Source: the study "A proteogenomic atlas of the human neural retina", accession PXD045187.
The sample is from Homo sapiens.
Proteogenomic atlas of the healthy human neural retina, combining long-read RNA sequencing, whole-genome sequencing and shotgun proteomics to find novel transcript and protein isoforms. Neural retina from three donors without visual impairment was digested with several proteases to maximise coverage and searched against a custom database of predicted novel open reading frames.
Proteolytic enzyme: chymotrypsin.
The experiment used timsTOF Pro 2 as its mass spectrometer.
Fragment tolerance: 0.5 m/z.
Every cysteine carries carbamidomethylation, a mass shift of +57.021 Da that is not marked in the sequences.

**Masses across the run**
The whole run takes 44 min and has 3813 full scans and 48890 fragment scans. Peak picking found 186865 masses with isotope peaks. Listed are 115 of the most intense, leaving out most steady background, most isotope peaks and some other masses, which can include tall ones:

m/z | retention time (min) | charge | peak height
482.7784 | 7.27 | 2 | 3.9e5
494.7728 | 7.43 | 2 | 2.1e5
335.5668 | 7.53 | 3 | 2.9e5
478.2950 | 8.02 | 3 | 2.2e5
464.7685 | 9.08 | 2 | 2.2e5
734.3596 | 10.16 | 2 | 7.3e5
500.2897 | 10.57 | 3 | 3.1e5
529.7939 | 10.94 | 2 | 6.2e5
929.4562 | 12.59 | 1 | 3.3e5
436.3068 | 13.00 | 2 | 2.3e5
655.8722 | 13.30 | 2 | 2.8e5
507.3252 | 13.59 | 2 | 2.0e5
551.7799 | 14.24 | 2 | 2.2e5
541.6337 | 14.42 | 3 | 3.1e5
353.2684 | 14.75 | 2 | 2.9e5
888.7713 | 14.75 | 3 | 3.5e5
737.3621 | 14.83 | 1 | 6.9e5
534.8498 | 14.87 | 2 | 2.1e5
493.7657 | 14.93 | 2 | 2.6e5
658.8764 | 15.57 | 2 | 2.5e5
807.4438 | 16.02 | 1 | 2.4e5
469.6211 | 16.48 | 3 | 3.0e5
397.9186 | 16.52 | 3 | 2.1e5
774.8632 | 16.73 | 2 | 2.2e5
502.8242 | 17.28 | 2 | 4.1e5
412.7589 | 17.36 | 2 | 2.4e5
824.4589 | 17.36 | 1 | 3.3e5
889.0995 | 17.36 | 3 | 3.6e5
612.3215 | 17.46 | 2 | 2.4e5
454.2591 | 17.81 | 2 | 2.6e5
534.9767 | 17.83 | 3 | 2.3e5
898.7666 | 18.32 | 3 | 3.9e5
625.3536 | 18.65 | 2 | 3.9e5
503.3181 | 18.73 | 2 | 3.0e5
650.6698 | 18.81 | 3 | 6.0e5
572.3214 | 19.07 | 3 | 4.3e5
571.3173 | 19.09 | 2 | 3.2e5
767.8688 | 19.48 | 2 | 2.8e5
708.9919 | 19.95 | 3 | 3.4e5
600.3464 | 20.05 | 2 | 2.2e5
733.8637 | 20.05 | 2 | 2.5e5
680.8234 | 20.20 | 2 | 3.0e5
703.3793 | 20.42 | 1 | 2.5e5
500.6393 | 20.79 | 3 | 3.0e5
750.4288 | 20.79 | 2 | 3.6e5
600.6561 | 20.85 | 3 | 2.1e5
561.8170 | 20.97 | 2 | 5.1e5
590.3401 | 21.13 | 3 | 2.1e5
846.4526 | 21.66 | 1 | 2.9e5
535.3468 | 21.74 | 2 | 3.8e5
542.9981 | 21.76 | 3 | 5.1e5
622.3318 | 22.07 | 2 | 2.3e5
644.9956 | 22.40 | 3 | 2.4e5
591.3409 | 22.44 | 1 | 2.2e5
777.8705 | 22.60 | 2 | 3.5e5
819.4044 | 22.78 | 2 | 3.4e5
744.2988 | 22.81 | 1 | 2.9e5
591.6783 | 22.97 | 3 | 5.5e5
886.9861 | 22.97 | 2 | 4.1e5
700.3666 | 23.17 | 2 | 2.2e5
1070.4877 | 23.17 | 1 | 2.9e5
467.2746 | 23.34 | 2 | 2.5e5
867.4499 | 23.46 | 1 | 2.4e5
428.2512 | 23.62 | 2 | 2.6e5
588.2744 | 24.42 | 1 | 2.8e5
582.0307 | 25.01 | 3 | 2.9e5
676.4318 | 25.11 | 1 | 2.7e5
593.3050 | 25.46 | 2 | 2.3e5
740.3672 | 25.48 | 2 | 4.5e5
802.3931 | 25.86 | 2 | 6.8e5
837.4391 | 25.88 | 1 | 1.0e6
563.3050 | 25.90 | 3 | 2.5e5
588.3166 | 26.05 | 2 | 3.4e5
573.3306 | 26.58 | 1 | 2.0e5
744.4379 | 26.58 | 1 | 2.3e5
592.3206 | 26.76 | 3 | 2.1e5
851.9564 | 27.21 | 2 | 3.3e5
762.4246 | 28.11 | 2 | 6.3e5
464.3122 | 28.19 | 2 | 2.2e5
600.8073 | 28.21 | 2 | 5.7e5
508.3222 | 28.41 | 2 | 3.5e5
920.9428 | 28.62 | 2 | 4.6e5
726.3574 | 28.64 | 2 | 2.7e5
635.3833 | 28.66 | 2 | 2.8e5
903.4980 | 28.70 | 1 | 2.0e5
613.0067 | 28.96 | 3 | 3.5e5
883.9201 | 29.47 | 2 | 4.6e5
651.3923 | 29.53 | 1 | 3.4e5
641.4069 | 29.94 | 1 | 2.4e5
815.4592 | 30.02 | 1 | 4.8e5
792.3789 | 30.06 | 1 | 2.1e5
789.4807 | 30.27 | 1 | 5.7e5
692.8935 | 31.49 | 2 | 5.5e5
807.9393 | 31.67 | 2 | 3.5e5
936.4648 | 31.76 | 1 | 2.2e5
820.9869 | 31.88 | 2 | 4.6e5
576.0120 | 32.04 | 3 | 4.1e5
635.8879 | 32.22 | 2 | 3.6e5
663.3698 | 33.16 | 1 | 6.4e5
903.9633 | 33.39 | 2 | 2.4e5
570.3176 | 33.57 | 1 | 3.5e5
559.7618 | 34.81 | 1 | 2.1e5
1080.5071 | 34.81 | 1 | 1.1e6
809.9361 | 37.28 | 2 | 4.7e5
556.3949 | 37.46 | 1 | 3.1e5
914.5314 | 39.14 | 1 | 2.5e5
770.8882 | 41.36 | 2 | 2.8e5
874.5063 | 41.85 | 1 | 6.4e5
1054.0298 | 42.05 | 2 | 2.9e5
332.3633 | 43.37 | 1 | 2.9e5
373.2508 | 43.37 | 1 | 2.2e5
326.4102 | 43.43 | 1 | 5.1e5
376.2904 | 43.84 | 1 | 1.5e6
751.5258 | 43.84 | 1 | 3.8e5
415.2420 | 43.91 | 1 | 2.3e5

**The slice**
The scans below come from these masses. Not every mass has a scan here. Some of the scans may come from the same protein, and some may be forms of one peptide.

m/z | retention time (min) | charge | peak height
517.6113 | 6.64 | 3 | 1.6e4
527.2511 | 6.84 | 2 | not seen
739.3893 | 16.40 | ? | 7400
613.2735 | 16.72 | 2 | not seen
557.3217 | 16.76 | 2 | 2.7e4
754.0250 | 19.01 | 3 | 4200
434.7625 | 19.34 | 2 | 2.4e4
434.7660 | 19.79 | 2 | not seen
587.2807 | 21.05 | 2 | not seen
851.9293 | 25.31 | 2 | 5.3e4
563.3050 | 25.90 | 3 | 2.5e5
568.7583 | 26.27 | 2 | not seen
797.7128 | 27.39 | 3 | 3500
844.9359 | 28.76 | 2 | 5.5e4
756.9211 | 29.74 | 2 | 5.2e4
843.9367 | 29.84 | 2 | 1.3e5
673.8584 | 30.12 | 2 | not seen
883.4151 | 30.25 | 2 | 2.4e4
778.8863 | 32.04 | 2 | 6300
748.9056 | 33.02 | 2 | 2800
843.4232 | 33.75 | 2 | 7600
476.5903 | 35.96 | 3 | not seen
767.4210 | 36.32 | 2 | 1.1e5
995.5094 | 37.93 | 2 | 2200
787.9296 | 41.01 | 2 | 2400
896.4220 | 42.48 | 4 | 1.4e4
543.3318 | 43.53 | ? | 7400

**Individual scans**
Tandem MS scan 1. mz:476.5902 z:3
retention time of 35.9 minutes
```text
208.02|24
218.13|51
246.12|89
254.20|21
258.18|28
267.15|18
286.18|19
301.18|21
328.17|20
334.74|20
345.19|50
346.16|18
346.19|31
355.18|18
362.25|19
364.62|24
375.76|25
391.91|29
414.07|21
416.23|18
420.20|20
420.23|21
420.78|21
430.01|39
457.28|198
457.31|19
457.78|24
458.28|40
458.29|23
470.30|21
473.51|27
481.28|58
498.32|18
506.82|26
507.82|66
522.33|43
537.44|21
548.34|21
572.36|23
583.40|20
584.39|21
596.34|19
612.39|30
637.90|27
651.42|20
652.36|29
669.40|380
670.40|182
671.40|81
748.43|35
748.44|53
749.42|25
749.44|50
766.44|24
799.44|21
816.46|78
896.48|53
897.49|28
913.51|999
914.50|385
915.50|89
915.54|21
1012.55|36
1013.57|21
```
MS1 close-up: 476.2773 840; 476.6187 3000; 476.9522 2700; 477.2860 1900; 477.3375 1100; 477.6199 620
Likeliest peptide: AVNMVPFPRLHF (confident, 99%)
From: Tubulin beta-4B chain (TUBB4B, P68371) (or a close relative)
Annotated peaks: 913.51 = y7, 914.50 = y7 isotope, 669.40 = y5, 457.28 = y7(2+), 670.40 = y5 isotope, 816.46 = y6, 612.39 = b6, 652.36 = y5-17, 799.44 = y6-17

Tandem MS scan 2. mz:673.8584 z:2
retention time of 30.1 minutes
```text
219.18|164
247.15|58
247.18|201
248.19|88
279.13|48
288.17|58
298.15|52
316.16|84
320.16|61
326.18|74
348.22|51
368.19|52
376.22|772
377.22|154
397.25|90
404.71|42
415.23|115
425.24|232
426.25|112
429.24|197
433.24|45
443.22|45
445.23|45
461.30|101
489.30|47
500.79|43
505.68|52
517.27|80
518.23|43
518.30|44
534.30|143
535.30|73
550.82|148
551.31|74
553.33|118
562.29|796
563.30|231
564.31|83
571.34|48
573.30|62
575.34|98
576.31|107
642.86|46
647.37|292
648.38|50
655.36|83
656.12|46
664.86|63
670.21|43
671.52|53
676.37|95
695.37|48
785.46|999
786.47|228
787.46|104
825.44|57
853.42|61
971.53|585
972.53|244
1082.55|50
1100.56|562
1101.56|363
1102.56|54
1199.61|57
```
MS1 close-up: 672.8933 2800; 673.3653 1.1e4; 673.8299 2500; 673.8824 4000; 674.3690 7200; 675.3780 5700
Likeliest peptide: FVEWIPNNVKT (confident, 99%)
From: Tubulin beta-4B chain (TUBB4B, P68371) (or a close relative)
Annotated peaks: 785.46 = y7, 562.29 = b4, 376.22 = b3, 971.53 = y8, 1100.56 = y9, 1101.56 = y9 isotope, 647.37 = a5, 972.53 = y8 isotope, 563.30 = b4 isotope, 786.47 = y7 isotope, 247.18 = b2, 219.18 = a2, 377.22 = b3 isotope, 550.82 = y9(2+), 534.30 = a4, 461.30 = y4, 575.34 = y5, 248.19 = y2, 655.36 = y6-17, 664.86 = precursor-18(2+), 288.17 = y5(2+), 348.22 = a3, 443.22 = y4-18

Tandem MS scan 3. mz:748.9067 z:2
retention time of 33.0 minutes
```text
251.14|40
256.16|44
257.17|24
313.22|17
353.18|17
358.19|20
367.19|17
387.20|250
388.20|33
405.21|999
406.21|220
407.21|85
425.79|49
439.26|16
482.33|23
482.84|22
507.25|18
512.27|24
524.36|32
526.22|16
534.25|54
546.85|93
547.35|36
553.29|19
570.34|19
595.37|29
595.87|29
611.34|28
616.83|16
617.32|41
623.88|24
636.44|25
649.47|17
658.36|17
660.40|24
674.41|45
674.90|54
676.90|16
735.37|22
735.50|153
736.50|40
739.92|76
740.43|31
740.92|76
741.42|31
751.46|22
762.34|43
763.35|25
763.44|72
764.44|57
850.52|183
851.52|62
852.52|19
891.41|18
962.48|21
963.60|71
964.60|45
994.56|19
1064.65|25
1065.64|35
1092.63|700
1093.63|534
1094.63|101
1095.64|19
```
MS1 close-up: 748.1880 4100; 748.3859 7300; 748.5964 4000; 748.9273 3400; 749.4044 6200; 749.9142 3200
Likeliest peptide: VPRAVLVDLEPGTM (confident, 99%)
From: Tubulin beta-4B chain (TUBB4B, P68371) (or a close relative)
Annotated peaks: 405.21 = y4, 1092.63 = b10, 1093.63 = b10 isotope, 387.20 = y4-18, 850.52 = b8, 735.50 = b7, 546.85 = b10(2+), 739.92 = precursor-18(2+), 963.60 = b9, 851.52 = b8 isotope, 534.25 = y5, 964.60 = b9 isotope, 762.34 = y7, 736.50 = b7 isotope, 251.14 = y2, 636.44 = b6, 763.35 = y7 isotope, 1064.65 = a10

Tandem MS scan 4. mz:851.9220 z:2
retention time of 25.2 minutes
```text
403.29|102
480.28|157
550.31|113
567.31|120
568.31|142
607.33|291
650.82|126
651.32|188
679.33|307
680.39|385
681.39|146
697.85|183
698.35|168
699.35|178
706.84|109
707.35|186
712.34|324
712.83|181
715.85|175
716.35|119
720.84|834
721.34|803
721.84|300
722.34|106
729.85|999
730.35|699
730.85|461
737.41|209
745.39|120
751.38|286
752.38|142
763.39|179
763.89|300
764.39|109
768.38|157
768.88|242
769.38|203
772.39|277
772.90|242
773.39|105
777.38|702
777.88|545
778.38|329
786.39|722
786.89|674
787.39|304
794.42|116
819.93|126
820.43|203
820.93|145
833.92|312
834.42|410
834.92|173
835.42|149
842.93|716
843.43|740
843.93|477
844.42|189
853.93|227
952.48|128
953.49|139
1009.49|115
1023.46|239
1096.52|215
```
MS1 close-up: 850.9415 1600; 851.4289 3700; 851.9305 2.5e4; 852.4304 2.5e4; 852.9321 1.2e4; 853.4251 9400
Likeliest peptide: QLTHSLGGGTGSGM[+15.9949]GTLL (confident, 99%)
From: Tubulin beta-4B chain (TUBB4B, P68371) (or a close relative)
Annotated peaks: 842.93 = precursor-18(2+), 777.38 = b8-17, 680.39 = b6, 607.33 = y6, 751.38 = y8, 1023.46 = y12, 1096.52 = b12, 737.41 = b7, 480.28 = b4, 681.39 = b6 isotope, 752.38 = y8 isotope, 952.48 = b10, 567.31 = b5, 794.42 = b8, 1009.49 = b11, 550.31 = y5 or b5-17, 403.29 = y4

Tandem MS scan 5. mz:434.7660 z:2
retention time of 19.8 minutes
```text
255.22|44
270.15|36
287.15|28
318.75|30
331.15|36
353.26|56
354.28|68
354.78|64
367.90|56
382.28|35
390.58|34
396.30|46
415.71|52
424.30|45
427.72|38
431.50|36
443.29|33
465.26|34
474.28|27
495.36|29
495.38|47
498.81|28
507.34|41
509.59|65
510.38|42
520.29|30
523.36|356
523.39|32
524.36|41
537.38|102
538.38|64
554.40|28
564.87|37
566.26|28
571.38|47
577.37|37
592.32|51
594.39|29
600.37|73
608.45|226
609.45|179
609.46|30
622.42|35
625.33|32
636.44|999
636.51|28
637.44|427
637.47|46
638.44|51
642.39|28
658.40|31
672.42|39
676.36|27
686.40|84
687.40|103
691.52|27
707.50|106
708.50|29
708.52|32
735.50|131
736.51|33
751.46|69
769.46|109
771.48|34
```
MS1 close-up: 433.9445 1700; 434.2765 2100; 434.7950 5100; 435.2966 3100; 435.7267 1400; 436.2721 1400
Likeliest peptide: VPRAVLVD (confident, 99%)
From: Tubulin beta-4B chain (TUBB4B, P68371) (or a close relative)
Annotated peaks: 636.44 = b6, 523.36 = b5, 608.45 = a6, 735.50 = b7, 769.46 = y7, 707.50 = a7, 751.46 = y7-18, 353.26 = b3, 424.30 = b4, 672.42 = y6, 736.51 = b7 isotope

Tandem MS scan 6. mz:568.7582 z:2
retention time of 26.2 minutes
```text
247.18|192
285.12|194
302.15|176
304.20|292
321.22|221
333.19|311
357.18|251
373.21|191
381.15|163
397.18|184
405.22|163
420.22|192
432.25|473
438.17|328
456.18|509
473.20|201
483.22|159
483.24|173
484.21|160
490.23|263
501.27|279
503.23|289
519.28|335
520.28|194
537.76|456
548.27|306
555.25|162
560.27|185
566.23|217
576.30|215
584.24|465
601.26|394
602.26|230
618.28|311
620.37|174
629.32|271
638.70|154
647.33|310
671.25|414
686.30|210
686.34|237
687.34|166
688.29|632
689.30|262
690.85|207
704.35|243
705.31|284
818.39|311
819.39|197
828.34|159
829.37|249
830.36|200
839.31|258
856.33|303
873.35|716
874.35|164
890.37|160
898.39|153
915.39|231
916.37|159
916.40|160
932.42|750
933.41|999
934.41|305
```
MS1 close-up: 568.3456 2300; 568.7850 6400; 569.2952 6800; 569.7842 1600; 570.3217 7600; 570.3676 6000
Likeliest peptide: VFGQSGAGNNW (confident, 99%)
From: Tubulin beta-4B chain (TUBB4B, P68371) (or a close relative)
Annotated peaks: 932.42 = b10, 432.25 = b4, 519.28 = b5, 618.28 = y6, 818.39 = b9, 647.33 = b7, 304.20 = b3, 705.31 = y7, 501.27 = b5-18, 629.32 = b7-18, 490.23 = y4, 704.35 = b8, 686.34 = b8-18, 915.39 = b10-17, 576.30 = b6, 473.20 = y4-17, 819.39 = b9 isotope, 247.18 = b2, 302.15 = y2-17, 890.37 = y9, 916.37 = b10-17 isotope

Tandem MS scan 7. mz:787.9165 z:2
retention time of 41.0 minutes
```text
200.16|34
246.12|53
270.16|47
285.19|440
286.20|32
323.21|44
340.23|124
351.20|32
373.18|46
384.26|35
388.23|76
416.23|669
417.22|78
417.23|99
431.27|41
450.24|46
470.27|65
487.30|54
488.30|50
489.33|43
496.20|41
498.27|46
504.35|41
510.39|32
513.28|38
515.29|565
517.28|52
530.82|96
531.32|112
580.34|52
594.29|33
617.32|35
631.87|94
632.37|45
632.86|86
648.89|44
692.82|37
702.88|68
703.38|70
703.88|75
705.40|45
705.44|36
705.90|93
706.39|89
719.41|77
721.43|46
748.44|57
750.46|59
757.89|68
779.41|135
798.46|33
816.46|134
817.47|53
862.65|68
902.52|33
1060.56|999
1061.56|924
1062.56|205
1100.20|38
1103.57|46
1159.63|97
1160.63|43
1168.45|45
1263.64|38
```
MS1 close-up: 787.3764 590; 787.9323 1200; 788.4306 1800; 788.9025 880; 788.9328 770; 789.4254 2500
Against scan 1, this peptide measures about 147.07 Da heavier. Moved by the same mass, divided by the ion's charge: scan 1's y5 to 816.46 (y6 here), y7 to 1060.56 (y8 here), y7(2+) to 530.82 (y8(2+) here).
Likeliest peptide: AVNMVPFPRLHFF (confident, 99%)
From: Tubulin beta-4B chain (TUBB4B, P68371) (or a close relative)
Annotated peaks: 1060.56 = y8, 416.23 = b4, 515.29 = b5, 285.19 = b3, 816.46 = y6, 1159.63 = y9, 530.82 = y8(2+), 631.87 = b11(2+), 417.22 = b4 isotope, 719.41 = y5, 388.23 = a4, 702.88 = y11(2+), 487.30 = a5, 817.47 = y6 isotope, 580.34 = y9(2+), 450.24 = y3, 498.27 = b5-17, 1160.63 = y9 isotope, 798.46 = y6-18, 594.29 = b6-18

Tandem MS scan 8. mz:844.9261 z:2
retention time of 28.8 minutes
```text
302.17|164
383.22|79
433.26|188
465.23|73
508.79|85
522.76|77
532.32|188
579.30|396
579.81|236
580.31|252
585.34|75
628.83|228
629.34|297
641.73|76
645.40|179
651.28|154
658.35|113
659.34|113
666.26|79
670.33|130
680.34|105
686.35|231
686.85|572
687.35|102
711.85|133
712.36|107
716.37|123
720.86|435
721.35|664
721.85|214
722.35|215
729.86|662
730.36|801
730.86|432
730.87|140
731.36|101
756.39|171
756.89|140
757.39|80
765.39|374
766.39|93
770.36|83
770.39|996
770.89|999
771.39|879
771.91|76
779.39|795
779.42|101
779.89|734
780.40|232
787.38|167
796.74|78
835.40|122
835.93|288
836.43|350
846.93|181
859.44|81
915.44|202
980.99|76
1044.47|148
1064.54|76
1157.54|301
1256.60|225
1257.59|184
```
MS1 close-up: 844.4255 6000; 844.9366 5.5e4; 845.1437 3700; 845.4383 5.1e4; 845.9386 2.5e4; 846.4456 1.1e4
Likeliest peptide: AKGHYTEGAELVDSVL (confident, 99%)
From: Tubulin beta-4B chain (TUBB4B, P68371) (or a close relative)
Annotated peaks: 770.39 = b7-17, 779.39 = b15(2+), 729.86 = b14(2+), 579.30 = b11(2+), 1157.54 = b11, 835.93 = precursor-18(2+), 1256.60 = b12, 915.44 = b9, 532.32 = y5, 433.26 = y4, 1257.59 = b12 isotope, 645.40 = y6, 756.39 = y7-18, 787.38 = b7, 1044.47 = b10, 658.35 = b6, 522.76 = b10(2+)

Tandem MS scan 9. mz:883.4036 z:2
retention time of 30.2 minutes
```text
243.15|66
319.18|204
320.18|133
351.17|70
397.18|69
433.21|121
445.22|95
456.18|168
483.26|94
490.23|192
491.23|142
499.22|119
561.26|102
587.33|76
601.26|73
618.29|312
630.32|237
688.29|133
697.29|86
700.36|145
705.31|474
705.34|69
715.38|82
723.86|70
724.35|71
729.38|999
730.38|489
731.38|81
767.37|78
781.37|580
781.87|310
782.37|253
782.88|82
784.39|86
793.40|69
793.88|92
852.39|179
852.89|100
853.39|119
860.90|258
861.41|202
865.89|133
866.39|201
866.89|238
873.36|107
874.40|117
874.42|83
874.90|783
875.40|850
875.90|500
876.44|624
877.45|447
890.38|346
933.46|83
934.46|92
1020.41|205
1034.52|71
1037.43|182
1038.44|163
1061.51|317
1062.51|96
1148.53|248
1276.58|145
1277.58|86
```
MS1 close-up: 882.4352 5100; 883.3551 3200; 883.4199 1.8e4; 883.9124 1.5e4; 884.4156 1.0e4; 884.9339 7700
Relative to scan 6, this peptide measures about 629.29 Da heavier. The peaks in common include that scan's y4, y6, y7 and y9. Moved by the same mass: that scan's b3 to 933.46 (b8 here), b4 to 1061.51 (b9 here), b5 to 1148.53 (b10 here), b7 to 1276.58 (b12 here).
Likeliest peptide: RPDNFVFGQSGAGNNW (confident, 99%)
From: Tubulin beta-4B chain (TUBB4B, P68371) (or a close relative)
Annotated peaks: 729.38 = b6, 874.90 = precursor-18(2+), 781.37 = b15(2+), 730.38 = b6 isotope, 705.31 = y7, 890.38 = y9, 1061.51 = b9, 618.29 = y6, 1148.53 = b10, 630.32 = b5, 1020.41 = y10-17, 319.18 = y2, 490.23 = y4, 1037.43 = y10, 1276.58 = b12, 688.29 = y7-17, 433.21 = y3, 873.36 = y9-17, 561.26 = y5, 1062.51 = b9 isotope, 483.26 = b4, 1277.58 = b12 isotope, 933.46 = b8, 601.26 = y6-17, 724.35 = b14(2+), 351.17 = b3-18

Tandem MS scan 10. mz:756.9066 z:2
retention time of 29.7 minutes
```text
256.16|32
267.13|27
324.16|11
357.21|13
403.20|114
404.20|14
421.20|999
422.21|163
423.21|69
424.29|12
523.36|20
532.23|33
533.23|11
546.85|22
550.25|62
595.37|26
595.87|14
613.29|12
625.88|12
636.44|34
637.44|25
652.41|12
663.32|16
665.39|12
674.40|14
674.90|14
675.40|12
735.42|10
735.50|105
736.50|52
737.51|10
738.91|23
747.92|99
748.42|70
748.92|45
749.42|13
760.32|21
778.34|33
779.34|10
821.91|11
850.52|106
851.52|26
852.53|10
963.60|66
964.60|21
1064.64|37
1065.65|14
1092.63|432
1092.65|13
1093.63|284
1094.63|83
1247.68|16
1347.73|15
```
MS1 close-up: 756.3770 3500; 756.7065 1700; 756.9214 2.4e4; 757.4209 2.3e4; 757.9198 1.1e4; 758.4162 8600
Compared with scan 3, this peptide measures about 16.00 Da heavier. Recurring here: scan 3's b6, b7, b8, b9, b10 and b10(2+). Moved by the same mass: scan 3's y2 to 267.13, y4 to 421.20, y5 to 550.25, y7 to 778.34.
Likeliest peptide: VPRAVLVDLEPGTM[+15.9949] (confident, 99%)
From: Tubulin beta-4B chain (TUBB4B, P68371) (or a close relative)
Annotated peaks: 421.20 = y4, 1092.63 = b10, 422.21 = y4 isotope, 403.20 = y4-18, 850.52 = b8, 735.50 = b7, 747.92 = precursor-18(2+), 963.60 = b9, 550.25 = y5, 736.50 = b7 isotope, 1064.64 = a10, 636.44 = b6, 532.23 = y5-18, 778.34 = y7, 267.13 = y2, 851.52 = b8 isotope, 595.37 = b11(2+), 546.85 = b10(2+), 964.60 = b9 isotope, 760.32 = y7-18, 663.32 = y6, 1347.73 = b13, 404.20 = y4-18 isotope, 324.16 = y3, 533.23 = y5-18 isotope, 779.34 = y7 isotope

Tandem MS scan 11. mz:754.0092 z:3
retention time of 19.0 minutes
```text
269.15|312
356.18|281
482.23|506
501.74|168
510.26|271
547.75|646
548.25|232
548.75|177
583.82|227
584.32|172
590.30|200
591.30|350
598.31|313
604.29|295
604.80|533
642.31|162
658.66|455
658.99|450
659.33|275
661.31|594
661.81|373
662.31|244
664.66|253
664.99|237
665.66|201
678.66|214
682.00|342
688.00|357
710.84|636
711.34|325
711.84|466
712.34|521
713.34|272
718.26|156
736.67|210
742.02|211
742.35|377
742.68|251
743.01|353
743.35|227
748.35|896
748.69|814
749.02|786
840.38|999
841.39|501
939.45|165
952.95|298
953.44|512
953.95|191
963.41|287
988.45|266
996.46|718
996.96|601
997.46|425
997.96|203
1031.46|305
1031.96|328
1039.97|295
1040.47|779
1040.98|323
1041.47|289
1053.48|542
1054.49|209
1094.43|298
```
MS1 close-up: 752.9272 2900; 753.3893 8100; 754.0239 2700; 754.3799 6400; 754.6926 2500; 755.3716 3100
Likeliest peptide: SM[+15.9949]KEVDEQMLNVQNKNSSY (confident, 98%)
From: Tubulin beta-4B chain (TUBB4B, P68371) (or a close relative)
Annotated peaks: 840.38 = y7, 748.35 = precursor-18(3+), 1040.47 = b18(2+), 996.46 = b17(2+), 547.75 = b9(2+), 710.84 = b12(2+), 661.31 = b11(2+), 1053.48 = y9, 712.34 = y6, 953.44 = b16(2+), 482.23 = b8(2+), 841.39 = y7 isotope, 591.30 = b5, 598.31 = y5, 269.15 = y2, 1094.43 = b9, 604.29 = b10(2+), 963.41 = b8, 356.18 = y3, 664.66 = b17(3+), 583.82 = y10(2+), 1054.49 = y9 isotope, 939.45 = y8

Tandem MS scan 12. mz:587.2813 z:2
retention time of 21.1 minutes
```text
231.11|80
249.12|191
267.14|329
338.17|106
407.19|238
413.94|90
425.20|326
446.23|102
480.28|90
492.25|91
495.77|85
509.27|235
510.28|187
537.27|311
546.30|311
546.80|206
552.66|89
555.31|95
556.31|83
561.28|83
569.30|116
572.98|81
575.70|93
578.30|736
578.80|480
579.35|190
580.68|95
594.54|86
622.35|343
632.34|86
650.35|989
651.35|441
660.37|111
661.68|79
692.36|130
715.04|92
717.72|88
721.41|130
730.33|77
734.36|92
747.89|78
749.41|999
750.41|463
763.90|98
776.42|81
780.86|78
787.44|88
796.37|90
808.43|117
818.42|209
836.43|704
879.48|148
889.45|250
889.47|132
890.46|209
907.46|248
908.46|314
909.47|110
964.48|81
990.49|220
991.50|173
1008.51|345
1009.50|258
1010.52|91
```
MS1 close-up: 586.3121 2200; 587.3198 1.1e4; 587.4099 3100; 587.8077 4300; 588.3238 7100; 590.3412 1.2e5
Likeliest peptide: GDLNHLVSATM[+15.9949] (confident, 99%)
From: Tubulin beta-4B chain (TUBB4B, P68371) (or a close relative)
Annotated peaks: 749.41 = b7, 650.35 = b6, 578.30 = precursor-18(2+), 836.43 = b8, 750.41 = b7 isotope, 651.35 = b6 isotope, 1008.51 = b10, 267.14 = y2, 425.20 = y4, 537.27 = b5, 1009.50 = b10 isotope, 889.45 = b9-18, 907.46 = b9, 407.19 = y4-18, 509.27 = a5, 990.49 = b10-18, 818.42 = b8-18, 249.12 = y2-18, 879.48 = a9, 721.41 = a7, 808.43 = a8, 338.17 = y3, 632.34 = b6-18

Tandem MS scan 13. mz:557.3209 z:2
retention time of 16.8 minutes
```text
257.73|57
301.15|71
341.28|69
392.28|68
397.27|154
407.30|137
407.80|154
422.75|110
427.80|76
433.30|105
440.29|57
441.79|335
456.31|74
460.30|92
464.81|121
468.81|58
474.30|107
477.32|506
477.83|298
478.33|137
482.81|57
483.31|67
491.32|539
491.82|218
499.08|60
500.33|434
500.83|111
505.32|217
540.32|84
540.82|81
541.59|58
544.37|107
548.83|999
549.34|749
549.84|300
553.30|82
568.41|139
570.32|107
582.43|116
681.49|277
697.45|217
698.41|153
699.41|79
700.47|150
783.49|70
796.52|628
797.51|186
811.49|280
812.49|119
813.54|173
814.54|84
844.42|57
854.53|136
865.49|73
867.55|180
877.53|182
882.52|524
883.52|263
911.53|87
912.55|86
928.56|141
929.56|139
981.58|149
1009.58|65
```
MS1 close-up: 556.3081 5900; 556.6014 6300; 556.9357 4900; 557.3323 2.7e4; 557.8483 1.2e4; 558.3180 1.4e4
Likeliest peptide: NADLRKLAVN (confident, 99%)
From: Tubulin beta-4B chain (TUBB4B, P68371) (or a close relative)
Annotated peaks: 796.52 = y7-17, 491.32 = b9(2+) or y9-18(2+), 882.52 = b8, 500.33 = y9(2+), 441.79 = b8(2+), 811.49 = b7, 883.52 = b8 isotope, 797.51 = y7-17 isotope, 813.54 = y7, 397.27 = b4-17, 700.47 = y6, 981.58 = b9, 928.56 = y8, 407.30 = y7(2+), 854.53 = a8, 464.81 = y8(2+), 812.49 = b7 isotope, 570.32 = b5, 544.37 = y5, 911.53 = y8-17, 814.54 = y7 isotope, 553.30 = b5-17, 865.49 = b8-17, 301.15 = b3, 783.49 = a7

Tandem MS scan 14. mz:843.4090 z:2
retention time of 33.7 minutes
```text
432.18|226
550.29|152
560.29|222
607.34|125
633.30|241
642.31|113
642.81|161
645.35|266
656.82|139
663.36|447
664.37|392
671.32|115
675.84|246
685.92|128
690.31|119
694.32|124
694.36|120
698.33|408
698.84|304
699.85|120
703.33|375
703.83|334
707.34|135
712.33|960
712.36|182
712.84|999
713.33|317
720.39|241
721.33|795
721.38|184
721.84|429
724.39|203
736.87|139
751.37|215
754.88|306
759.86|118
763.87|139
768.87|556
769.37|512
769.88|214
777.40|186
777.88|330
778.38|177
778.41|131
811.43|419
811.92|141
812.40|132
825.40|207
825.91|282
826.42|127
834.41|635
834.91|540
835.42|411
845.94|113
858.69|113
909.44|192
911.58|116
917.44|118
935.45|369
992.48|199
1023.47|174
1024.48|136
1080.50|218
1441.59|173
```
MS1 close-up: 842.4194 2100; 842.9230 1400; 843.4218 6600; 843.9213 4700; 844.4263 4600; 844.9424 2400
Against scan 4, this peptide measures about 17.03 Da lighter. Shared peaks include that scan's y6, y8 and y12. Shifted by that mass: that scan's b6 to 663.36, b7 to 720.39, b8 to 777.40, b10 to 935.45, b11 to 992.48.
Likeliest peptide: [-17.0265]-QLTHSLGGGTGSGM[+15.9949]GTLL (confident, 99%)
From: Tubulin beta-4B chain (TUBB4B, P68371) (or a close relative)
Annotated peaks: 721.33 = b16(2+), 663.36 = b6, 703.33 = b7-17, 935.45 = b10, 777.88 = b17(2+), 645.35 = b6-18, 720.39 = b7, 751.37 = y8, 992.48 = b11, 909.44 = y10, 777.40 = b8, 1023.47 = y12, 1441.59 = b16, 550.29 = b5 or y5, 1024.48 = y12 isotope, 607.34 = y6, 694.32 = y7, 917.44 = b10-18, 642.31 = b14(2+)

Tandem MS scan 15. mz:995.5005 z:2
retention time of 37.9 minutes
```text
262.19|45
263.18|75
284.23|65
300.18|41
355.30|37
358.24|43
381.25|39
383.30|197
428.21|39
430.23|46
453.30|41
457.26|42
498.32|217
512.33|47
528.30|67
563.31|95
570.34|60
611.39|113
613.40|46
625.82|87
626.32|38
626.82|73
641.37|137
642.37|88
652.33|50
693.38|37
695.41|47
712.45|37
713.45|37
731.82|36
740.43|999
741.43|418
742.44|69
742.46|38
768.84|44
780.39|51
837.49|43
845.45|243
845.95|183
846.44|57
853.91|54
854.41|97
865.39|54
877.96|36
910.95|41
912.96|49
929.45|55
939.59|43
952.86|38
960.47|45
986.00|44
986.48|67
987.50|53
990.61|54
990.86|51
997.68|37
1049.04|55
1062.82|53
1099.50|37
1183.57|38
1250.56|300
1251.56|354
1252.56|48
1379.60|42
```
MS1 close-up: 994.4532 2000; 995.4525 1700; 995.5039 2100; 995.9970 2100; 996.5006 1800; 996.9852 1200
Likeliest peptide: AVLVDLEPGTMDSVRSGPF (confident, 99%)
From: Tubulin beta-4B chain (TUBB4B, P68371) (or a close relative)
Annotated peaks: 740.43 = b7, 741.43 = b7 isotope, 1250.56 = y12, 498.32 = b5, 383.30 = b4, 611.39 = b6, 563.31 = y5, 625.82 = y12(2+), 263.18 = y2, 986.48 = precursor-18(2+), 284.23 = b3, 853.91 = y16(2+), 837.49 = b8, 1379.60 = y13, 712.45 = a7, 355.30 = a4

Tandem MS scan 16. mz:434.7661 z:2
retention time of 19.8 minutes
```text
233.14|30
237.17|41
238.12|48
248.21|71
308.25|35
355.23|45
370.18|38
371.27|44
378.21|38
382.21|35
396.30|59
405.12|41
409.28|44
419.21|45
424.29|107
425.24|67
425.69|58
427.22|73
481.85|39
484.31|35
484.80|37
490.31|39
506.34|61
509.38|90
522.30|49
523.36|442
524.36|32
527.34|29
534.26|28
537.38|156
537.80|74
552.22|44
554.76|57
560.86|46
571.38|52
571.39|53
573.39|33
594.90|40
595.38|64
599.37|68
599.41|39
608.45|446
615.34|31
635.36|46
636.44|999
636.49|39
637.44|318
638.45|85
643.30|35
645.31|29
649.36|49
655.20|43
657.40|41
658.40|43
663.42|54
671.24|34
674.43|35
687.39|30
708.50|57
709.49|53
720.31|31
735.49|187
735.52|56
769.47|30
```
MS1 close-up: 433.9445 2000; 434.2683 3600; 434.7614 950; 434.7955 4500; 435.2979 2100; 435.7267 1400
Same precursor as scan 5 and at about the same time. Recurring here: scan 5's b4, b5, b6, b7 and y7.
Likeliest peptide: VPRAVLVD (confident, 99%)
From: Tubulin beta-4B chain (TUBB4B, P68371) (or a close relative)
Annotated peaks: 636.44 = b6, 608.45 = a6, 523.36 = b5, 735.49 = b7, 424.29 = b4, 506.34 = b5-17, 524.36 = b5 isotope, 769.47 = y7, 233.14 = y2

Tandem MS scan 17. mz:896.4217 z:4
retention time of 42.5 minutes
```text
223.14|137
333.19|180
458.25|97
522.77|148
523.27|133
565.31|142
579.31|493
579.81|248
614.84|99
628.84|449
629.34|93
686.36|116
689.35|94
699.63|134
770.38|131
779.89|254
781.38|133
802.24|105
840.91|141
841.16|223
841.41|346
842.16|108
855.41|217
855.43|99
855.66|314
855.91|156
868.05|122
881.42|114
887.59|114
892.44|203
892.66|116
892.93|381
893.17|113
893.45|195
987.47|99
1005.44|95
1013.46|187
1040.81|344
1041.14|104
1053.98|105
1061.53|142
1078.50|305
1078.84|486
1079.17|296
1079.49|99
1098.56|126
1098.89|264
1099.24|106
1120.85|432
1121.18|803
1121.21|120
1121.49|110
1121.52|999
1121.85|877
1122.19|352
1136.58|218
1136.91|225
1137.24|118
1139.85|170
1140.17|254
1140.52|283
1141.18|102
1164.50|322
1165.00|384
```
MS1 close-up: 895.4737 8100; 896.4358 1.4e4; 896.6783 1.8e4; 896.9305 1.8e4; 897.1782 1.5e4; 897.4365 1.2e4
Likeliest peptide: AKGHYTEGAELVDSVLDVVRKEAESCDCLQGF (fairly confident, 90%)
From: Tubulin beta-4B chain (TUBB4B, P68371) (or a close relative)
Annotated peaks: 1121.18 = b30(3+), 579.31 = b11(2+), 628.84 = b12(2+), 1040.81 = b28(3+), 1164.50 = y20(2+), 1078.50 = b29(3+), 1140.52 = b11-17, 1140.17 = b31(3+), 1013.46 = y17(2+), 333.19 = y3-18, 522.77 = b10(2+), 223.14 = y2, 686.36 = b13(2+), 881.42 = y7-18, 458.25 = b9(2+)

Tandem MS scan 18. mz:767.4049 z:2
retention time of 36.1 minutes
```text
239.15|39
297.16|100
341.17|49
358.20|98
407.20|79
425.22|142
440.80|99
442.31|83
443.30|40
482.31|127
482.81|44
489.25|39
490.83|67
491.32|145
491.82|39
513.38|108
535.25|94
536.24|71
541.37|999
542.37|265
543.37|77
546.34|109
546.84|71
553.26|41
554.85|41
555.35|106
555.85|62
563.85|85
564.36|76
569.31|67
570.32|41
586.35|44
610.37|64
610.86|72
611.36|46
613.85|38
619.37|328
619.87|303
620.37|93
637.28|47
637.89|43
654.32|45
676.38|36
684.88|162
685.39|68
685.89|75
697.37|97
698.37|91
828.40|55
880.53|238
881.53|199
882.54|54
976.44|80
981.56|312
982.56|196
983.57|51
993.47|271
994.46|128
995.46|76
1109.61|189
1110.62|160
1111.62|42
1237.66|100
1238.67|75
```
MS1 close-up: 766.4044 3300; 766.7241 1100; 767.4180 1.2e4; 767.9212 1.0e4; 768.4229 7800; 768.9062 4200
Likeliest peptide: RALTVPELTQQMF (confident, 99%)
From: Tubulin beta-4B chain (TUBB4B, P68371) (or a close relative)
Annotated peaks: 541.37 = b5, 619.37 = b11(2+), 981.56 = b9, 993.47 = y8, 542.37 = b5 isotope, 880.53 = b8, 982.56 = b9 isotope, 1109.61 = b10, 684.88 = b12(2+), 1110.62 = b10 isotope, 491.32 = b9(2+), 425.22 = y3 or b4-17, 994.46 = y8 isotope, 513.38 = a5, 555.35 = b10(2+), 297.16 = y2, 1237.66 = b11, 440.80 = b8(2+), 535.25 = y4-18, 442.31 = b4, 976.44 = y8-17, 407.20 = y3-18, 1238.67 = b11 isotope, 341.17 = b3, 637.28 = y5-17, 654.32 = y5, 553.26 = y4

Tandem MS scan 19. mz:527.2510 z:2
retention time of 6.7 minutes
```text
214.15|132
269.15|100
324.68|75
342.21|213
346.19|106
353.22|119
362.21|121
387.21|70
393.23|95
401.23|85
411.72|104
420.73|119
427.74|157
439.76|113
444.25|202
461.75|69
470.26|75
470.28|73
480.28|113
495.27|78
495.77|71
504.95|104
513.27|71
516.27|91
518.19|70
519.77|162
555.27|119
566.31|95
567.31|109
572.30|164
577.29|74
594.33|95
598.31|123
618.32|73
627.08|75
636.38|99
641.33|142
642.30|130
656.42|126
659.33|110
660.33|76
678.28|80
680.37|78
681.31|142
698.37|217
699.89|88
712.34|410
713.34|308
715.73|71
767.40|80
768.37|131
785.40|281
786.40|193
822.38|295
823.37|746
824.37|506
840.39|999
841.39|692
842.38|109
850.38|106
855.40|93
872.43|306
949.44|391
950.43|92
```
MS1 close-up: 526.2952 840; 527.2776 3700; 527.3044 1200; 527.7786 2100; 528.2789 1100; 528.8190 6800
Against scan 11, this peptide measures about 1206.52 Da lighter. The peaks in common include that scan's y2, y5, y6 and y7.
Likeliest peptide: NVQNKNSSY (confident, 99%)
From: Tubulin beta-4B chain (TUBB4B, P68371) (or a close relative)
Annotated peaks: 840.39 = y7, 823.37 = y7-17, 841.39 = y7 isotope, 824.37 = y7-17 isotope, 712.34 = y6, 872.43 = b8, 822.38 = y7-18, 785.40 = b7, 698.37 = b6, 342.21 = b3, 681.31 = b6-17, 214.15 = b2, 768.37 = b7-17, 598.31 = y5, 420.73 = y7(2+), 567.31 = b5-17, 269.15 = y2, 566.31 = b5-18, 855.40 = b8-17, 767.40 = b7-18, 680.37 = b6-18, 518.19 = precursor-18(2+)

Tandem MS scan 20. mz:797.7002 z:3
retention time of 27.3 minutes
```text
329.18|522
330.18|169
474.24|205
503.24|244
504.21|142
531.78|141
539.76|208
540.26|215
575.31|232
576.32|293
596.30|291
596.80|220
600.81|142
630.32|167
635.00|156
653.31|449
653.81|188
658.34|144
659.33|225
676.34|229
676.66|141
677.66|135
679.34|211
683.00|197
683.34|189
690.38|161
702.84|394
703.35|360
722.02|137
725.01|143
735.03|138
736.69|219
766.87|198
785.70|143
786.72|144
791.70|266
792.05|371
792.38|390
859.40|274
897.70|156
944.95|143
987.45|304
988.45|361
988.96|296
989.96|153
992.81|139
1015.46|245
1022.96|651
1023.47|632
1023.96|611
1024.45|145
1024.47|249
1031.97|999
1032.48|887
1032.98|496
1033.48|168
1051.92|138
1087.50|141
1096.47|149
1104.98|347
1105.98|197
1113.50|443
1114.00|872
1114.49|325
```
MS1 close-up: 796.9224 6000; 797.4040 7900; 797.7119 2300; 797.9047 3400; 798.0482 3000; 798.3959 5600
Likeliest peptide: SMKEVDEQMLNVQNKNSSYF (confident, 99%)
From: Tubulin beta-4B chain (TUBB4B, P68371) (or a close relative)
Annotated peaks: 1031.97 = b18(2+), 1114.00 = b19(2+), 1022.96 = y17(2+), 329.18 = y2, 653.31 = b11(2+), 702.84 = b12(2+), 792.05 = precursor-18(3+), 988.45 = b17(2+), 987.45 = y8, 596.30 = b10(2+), 859.40 = y7, 503.24 = y4, 575.31 = b5, 539.76 = b9(2+), 474.24 = b8(2+), 766.87 = b13(2+), 690.38 = b6, 944.95 = b16(2+), 600.81 = y10(2+), 1087.50 = y18(2+)

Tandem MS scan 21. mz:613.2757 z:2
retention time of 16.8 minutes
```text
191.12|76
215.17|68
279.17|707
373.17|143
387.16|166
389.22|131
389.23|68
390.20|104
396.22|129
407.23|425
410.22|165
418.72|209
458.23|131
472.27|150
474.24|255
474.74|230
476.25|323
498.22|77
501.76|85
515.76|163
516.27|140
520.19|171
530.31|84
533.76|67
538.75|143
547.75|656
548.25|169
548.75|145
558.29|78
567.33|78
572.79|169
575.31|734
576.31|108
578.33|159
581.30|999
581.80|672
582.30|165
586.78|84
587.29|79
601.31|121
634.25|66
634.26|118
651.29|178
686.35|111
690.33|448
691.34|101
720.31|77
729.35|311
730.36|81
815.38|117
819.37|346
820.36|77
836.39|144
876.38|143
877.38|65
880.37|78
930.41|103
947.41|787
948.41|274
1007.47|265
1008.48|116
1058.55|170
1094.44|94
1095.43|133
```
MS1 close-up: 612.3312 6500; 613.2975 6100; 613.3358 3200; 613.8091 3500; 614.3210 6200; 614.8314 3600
Compared with scan 20, this peptide measures about 1165.54 Da lighter. Recurring here: scan 20's b5, b6 and b8(2+).
Likeliest peptide: SMKEVDEQM[+15.9949]L (confident, 99%)
From: Tubulin beta-4B chain (TUBB4B, P68371) (or a close relative)
Annotated peaks: 947.41 = b8, 575.31 = b5, 279.17 = y2, 547.75 = b9(2+), 690.33 = b6, 407.23 = y3, 819.37 = b7, 476.25 = b4, 948.41 = b8 isotope, 1007.47 = y8, 474.24 = b8(2+), 651.29 = y5, 410.22 = b7(2+), 389.22 = y3-18, 458.23 = b4-18, 634.26 = y5-17, 1008.48 = y8 isotope, 576.31 = b5 isotope, 930.41 = b8-17, 691.34 = b6 isotope, 1094.44 = b9, 558.29 = b5-17, 820.36 = b7 isotope, 191.12 = a2

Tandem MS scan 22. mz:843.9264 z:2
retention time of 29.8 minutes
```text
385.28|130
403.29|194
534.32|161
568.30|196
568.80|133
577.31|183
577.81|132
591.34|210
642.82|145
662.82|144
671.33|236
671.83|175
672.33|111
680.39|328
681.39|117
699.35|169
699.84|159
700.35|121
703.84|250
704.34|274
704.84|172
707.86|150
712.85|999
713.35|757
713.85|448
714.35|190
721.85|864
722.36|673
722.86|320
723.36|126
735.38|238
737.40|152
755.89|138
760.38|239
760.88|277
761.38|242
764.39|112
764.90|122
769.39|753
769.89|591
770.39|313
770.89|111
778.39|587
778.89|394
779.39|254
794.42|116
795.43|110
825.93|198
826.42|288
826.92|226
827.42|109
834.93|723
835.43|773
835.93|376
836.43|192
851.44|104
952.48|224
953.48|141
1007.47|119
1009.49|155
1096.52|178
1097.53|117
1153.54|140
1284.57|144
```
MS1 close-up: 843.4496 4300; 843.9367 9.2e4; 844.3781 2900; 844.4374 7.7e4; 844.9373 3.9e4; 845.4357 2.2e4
Compared with scan 4, the neutral mass is about 15.99 Da lighter. Shared peaks include that scan's b6, b7, b8, b10, b11, b12 and y4. Shifted by that mass: that scan's y6 to 591.34, y8 to 735.38, y12 to 1007.47.
Likeliest peptide: QLTHSLGGGTGSGMGTLL (confident, 99%)
From: Tubulin beta-4B chain (TUBB4B, P68371) (or a close relative)
Annotated peaks: 721.85 = b16(2+), 834.93 = precursor-18(2+), 778.39 = b17(2+), 680.39 = b6, 735.38 = y8, 952.48 = b10, 591.34 = y6, 403.29 = y4, 1096.52 = b12, 534.32 = y5, 1009.49 = b11, 737.40 = b7, 1284.57 = b14, 953.48 = b10 isotope, 1153.54 = b13, 385.28 = y4-18, 1007.47 = y12, 681.39 = b6 isotope, 1097.53 = b12 isotope, 794.42 = b8, 851.44 = b9

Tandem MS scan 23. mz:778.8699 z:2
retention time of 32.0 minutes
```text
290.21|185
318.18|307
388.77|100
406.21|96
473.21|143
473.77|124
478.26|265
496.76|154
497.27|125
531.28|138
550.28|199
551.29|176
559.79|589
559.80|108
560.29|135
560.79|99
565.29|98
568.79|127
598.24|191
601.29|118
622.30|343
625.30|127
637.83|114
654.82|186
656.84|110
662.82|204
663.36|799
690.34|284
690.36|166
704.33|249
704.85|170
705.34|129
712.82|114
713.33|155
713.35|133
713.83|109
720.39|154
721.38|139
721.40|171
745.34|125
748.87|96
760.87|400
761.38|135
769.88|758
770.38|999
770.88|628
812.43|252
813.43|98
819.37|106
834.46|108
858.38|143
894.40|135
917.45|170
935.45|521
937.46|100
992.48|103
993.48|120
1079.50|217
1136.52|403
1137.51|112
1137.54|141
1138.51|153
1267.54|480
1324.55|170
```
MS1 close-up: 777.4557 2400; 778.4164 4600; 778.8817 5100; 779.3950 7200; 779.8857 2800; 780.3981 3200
Relative to scan 14, the neutral mass is about 129.08 Da lighter. The peaks in common include that scan's b6, b7, b10 and b11. Moved by the same mass: that scan's y6 to 478.26 (y5 here), y7 to 565.29 (y6 here), y8 to 622.30 (y7 here), y12 to 894.40 (y11 here).
Likeliest peptide: [-17.0265]-QLTHSLGGGTGSGMGTL (confident, 99%)
From: Tubulin beta-4B chain (TUBB4B, P68371) (or a close relative)
Annotated peaks: 663.36 = b6, 769.88 = precursor-18(2+), 935.45 = b10, 1267.54 = b14, 1136.52 = b13, 622.30 = y7, 478.26 = y5, 1079.50 = b12, 550.28 = b5, 290.21 = y3, 917.45 = b10-18, 1324.55 = b15, 720.39 = b7, 894.40 = y11, 1137.51 = b13 isotope, 834.46 = b9, 819.37 = y10-18, 992.48 = b11, 565.29 = y6

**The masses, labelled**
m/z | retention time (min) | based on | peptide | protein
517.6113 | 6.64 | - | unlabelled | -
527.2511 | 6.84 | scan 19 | NVQNKNSSY | TUBB4B (or a close relative)
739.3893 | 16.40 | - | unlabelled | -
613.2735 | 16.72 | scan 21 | SMKEVDEQM[+15.9949]L | TUBB4B (or a close relative)
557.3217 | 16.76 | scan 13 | NADLRKLAVN | TUBB4B (or a close relative)
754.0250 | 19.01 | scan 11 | SM[+15.9949]KEVDEQMLNVQNKNSSY | TUBB4B (or a close relative)
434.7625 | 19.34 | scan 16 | VPRAVLVD | TUBB4B (or a close relative)
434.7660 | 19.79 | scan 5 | VPRAVLVD | TUBB4B (or a close relative)
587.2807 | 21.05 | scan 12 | GDLNHLVSATM[+15.9949] | TUBB4B (or a close relative)
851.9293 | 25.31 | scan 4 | QLTHSLGGGTGSGM[+15.9949]GTLL | TUBB4B (or a close relative)
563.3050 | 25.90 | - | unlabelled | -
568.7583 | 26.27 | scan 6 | VFGQSGAGNNW | TUBB4B (or a close relative)
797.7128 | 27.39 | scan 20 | SMKEVDEQMLNVQNKNSSYF | TUBB4B (or a close relative)
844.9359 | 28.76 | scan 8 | AKGHYTEGAELVDSVL | TUBB4B (or a close relative)
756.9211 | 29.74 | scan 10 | VPRAVLVDLEPGTM[+15.9949] | TUBB4B (or a close relative)
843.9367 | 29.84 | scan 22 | QLTHSLGGGTGSGMGTLL | TUBB4B (or a close relative)
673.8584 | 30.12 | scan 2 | FVEWIPNNVKT | TUBB4B (or a close relative)
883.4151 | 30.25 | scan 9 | RPDNFVFGQSGAGNNW | TUBB4B (or a close relative)
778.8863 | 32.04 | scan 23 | [-17.0265]-QLTHSLGGGTGSGMGTL | TUBB4B (or a close relative)
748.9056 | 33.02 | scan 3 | VPRAVLVDLEPGTM | TUBB4B (or a close relative)
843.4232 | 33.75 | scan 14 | [-17.0265]-QLTHSLGGGTGSGM[+15.9949]GTLL | TUBB4B (or a close relative)
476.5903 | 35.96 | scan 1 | AVNMVPFPRLHF | TUBB4B (or a close relative)
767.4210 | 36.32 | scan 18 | RALTVPELTQQMF | TUBB4B (or a close relative)
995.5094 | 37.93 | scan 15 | AVLVDLEPGTMDSVRSGPF | TUBB4B (or a close relative)
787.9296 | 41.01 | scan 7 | AVNMVPFPRLHFF | TUBB4B (or a close relative)
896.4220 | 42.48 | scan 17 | AKGHYTEGAELVDSVLDVVRKEAESCDCLQGF | TUBB4B (or a close relative)
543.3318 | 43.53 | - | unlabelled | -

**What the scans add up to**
- Scans 1, 2, 3, 4, 5, 6, 7, 8, 9, 10, 11, 12, 13, 14, 15, 16, 17, 18, 19, 20, 21, 22 and 23: 19 peptides of Tubulin beta-4B chain (TUBB4B, P68371). These scans cover residues 60-81, 86-151, 223-233, 247-266, 282-294 and 322-351 of its 445 residues. Each could also come from a close relative.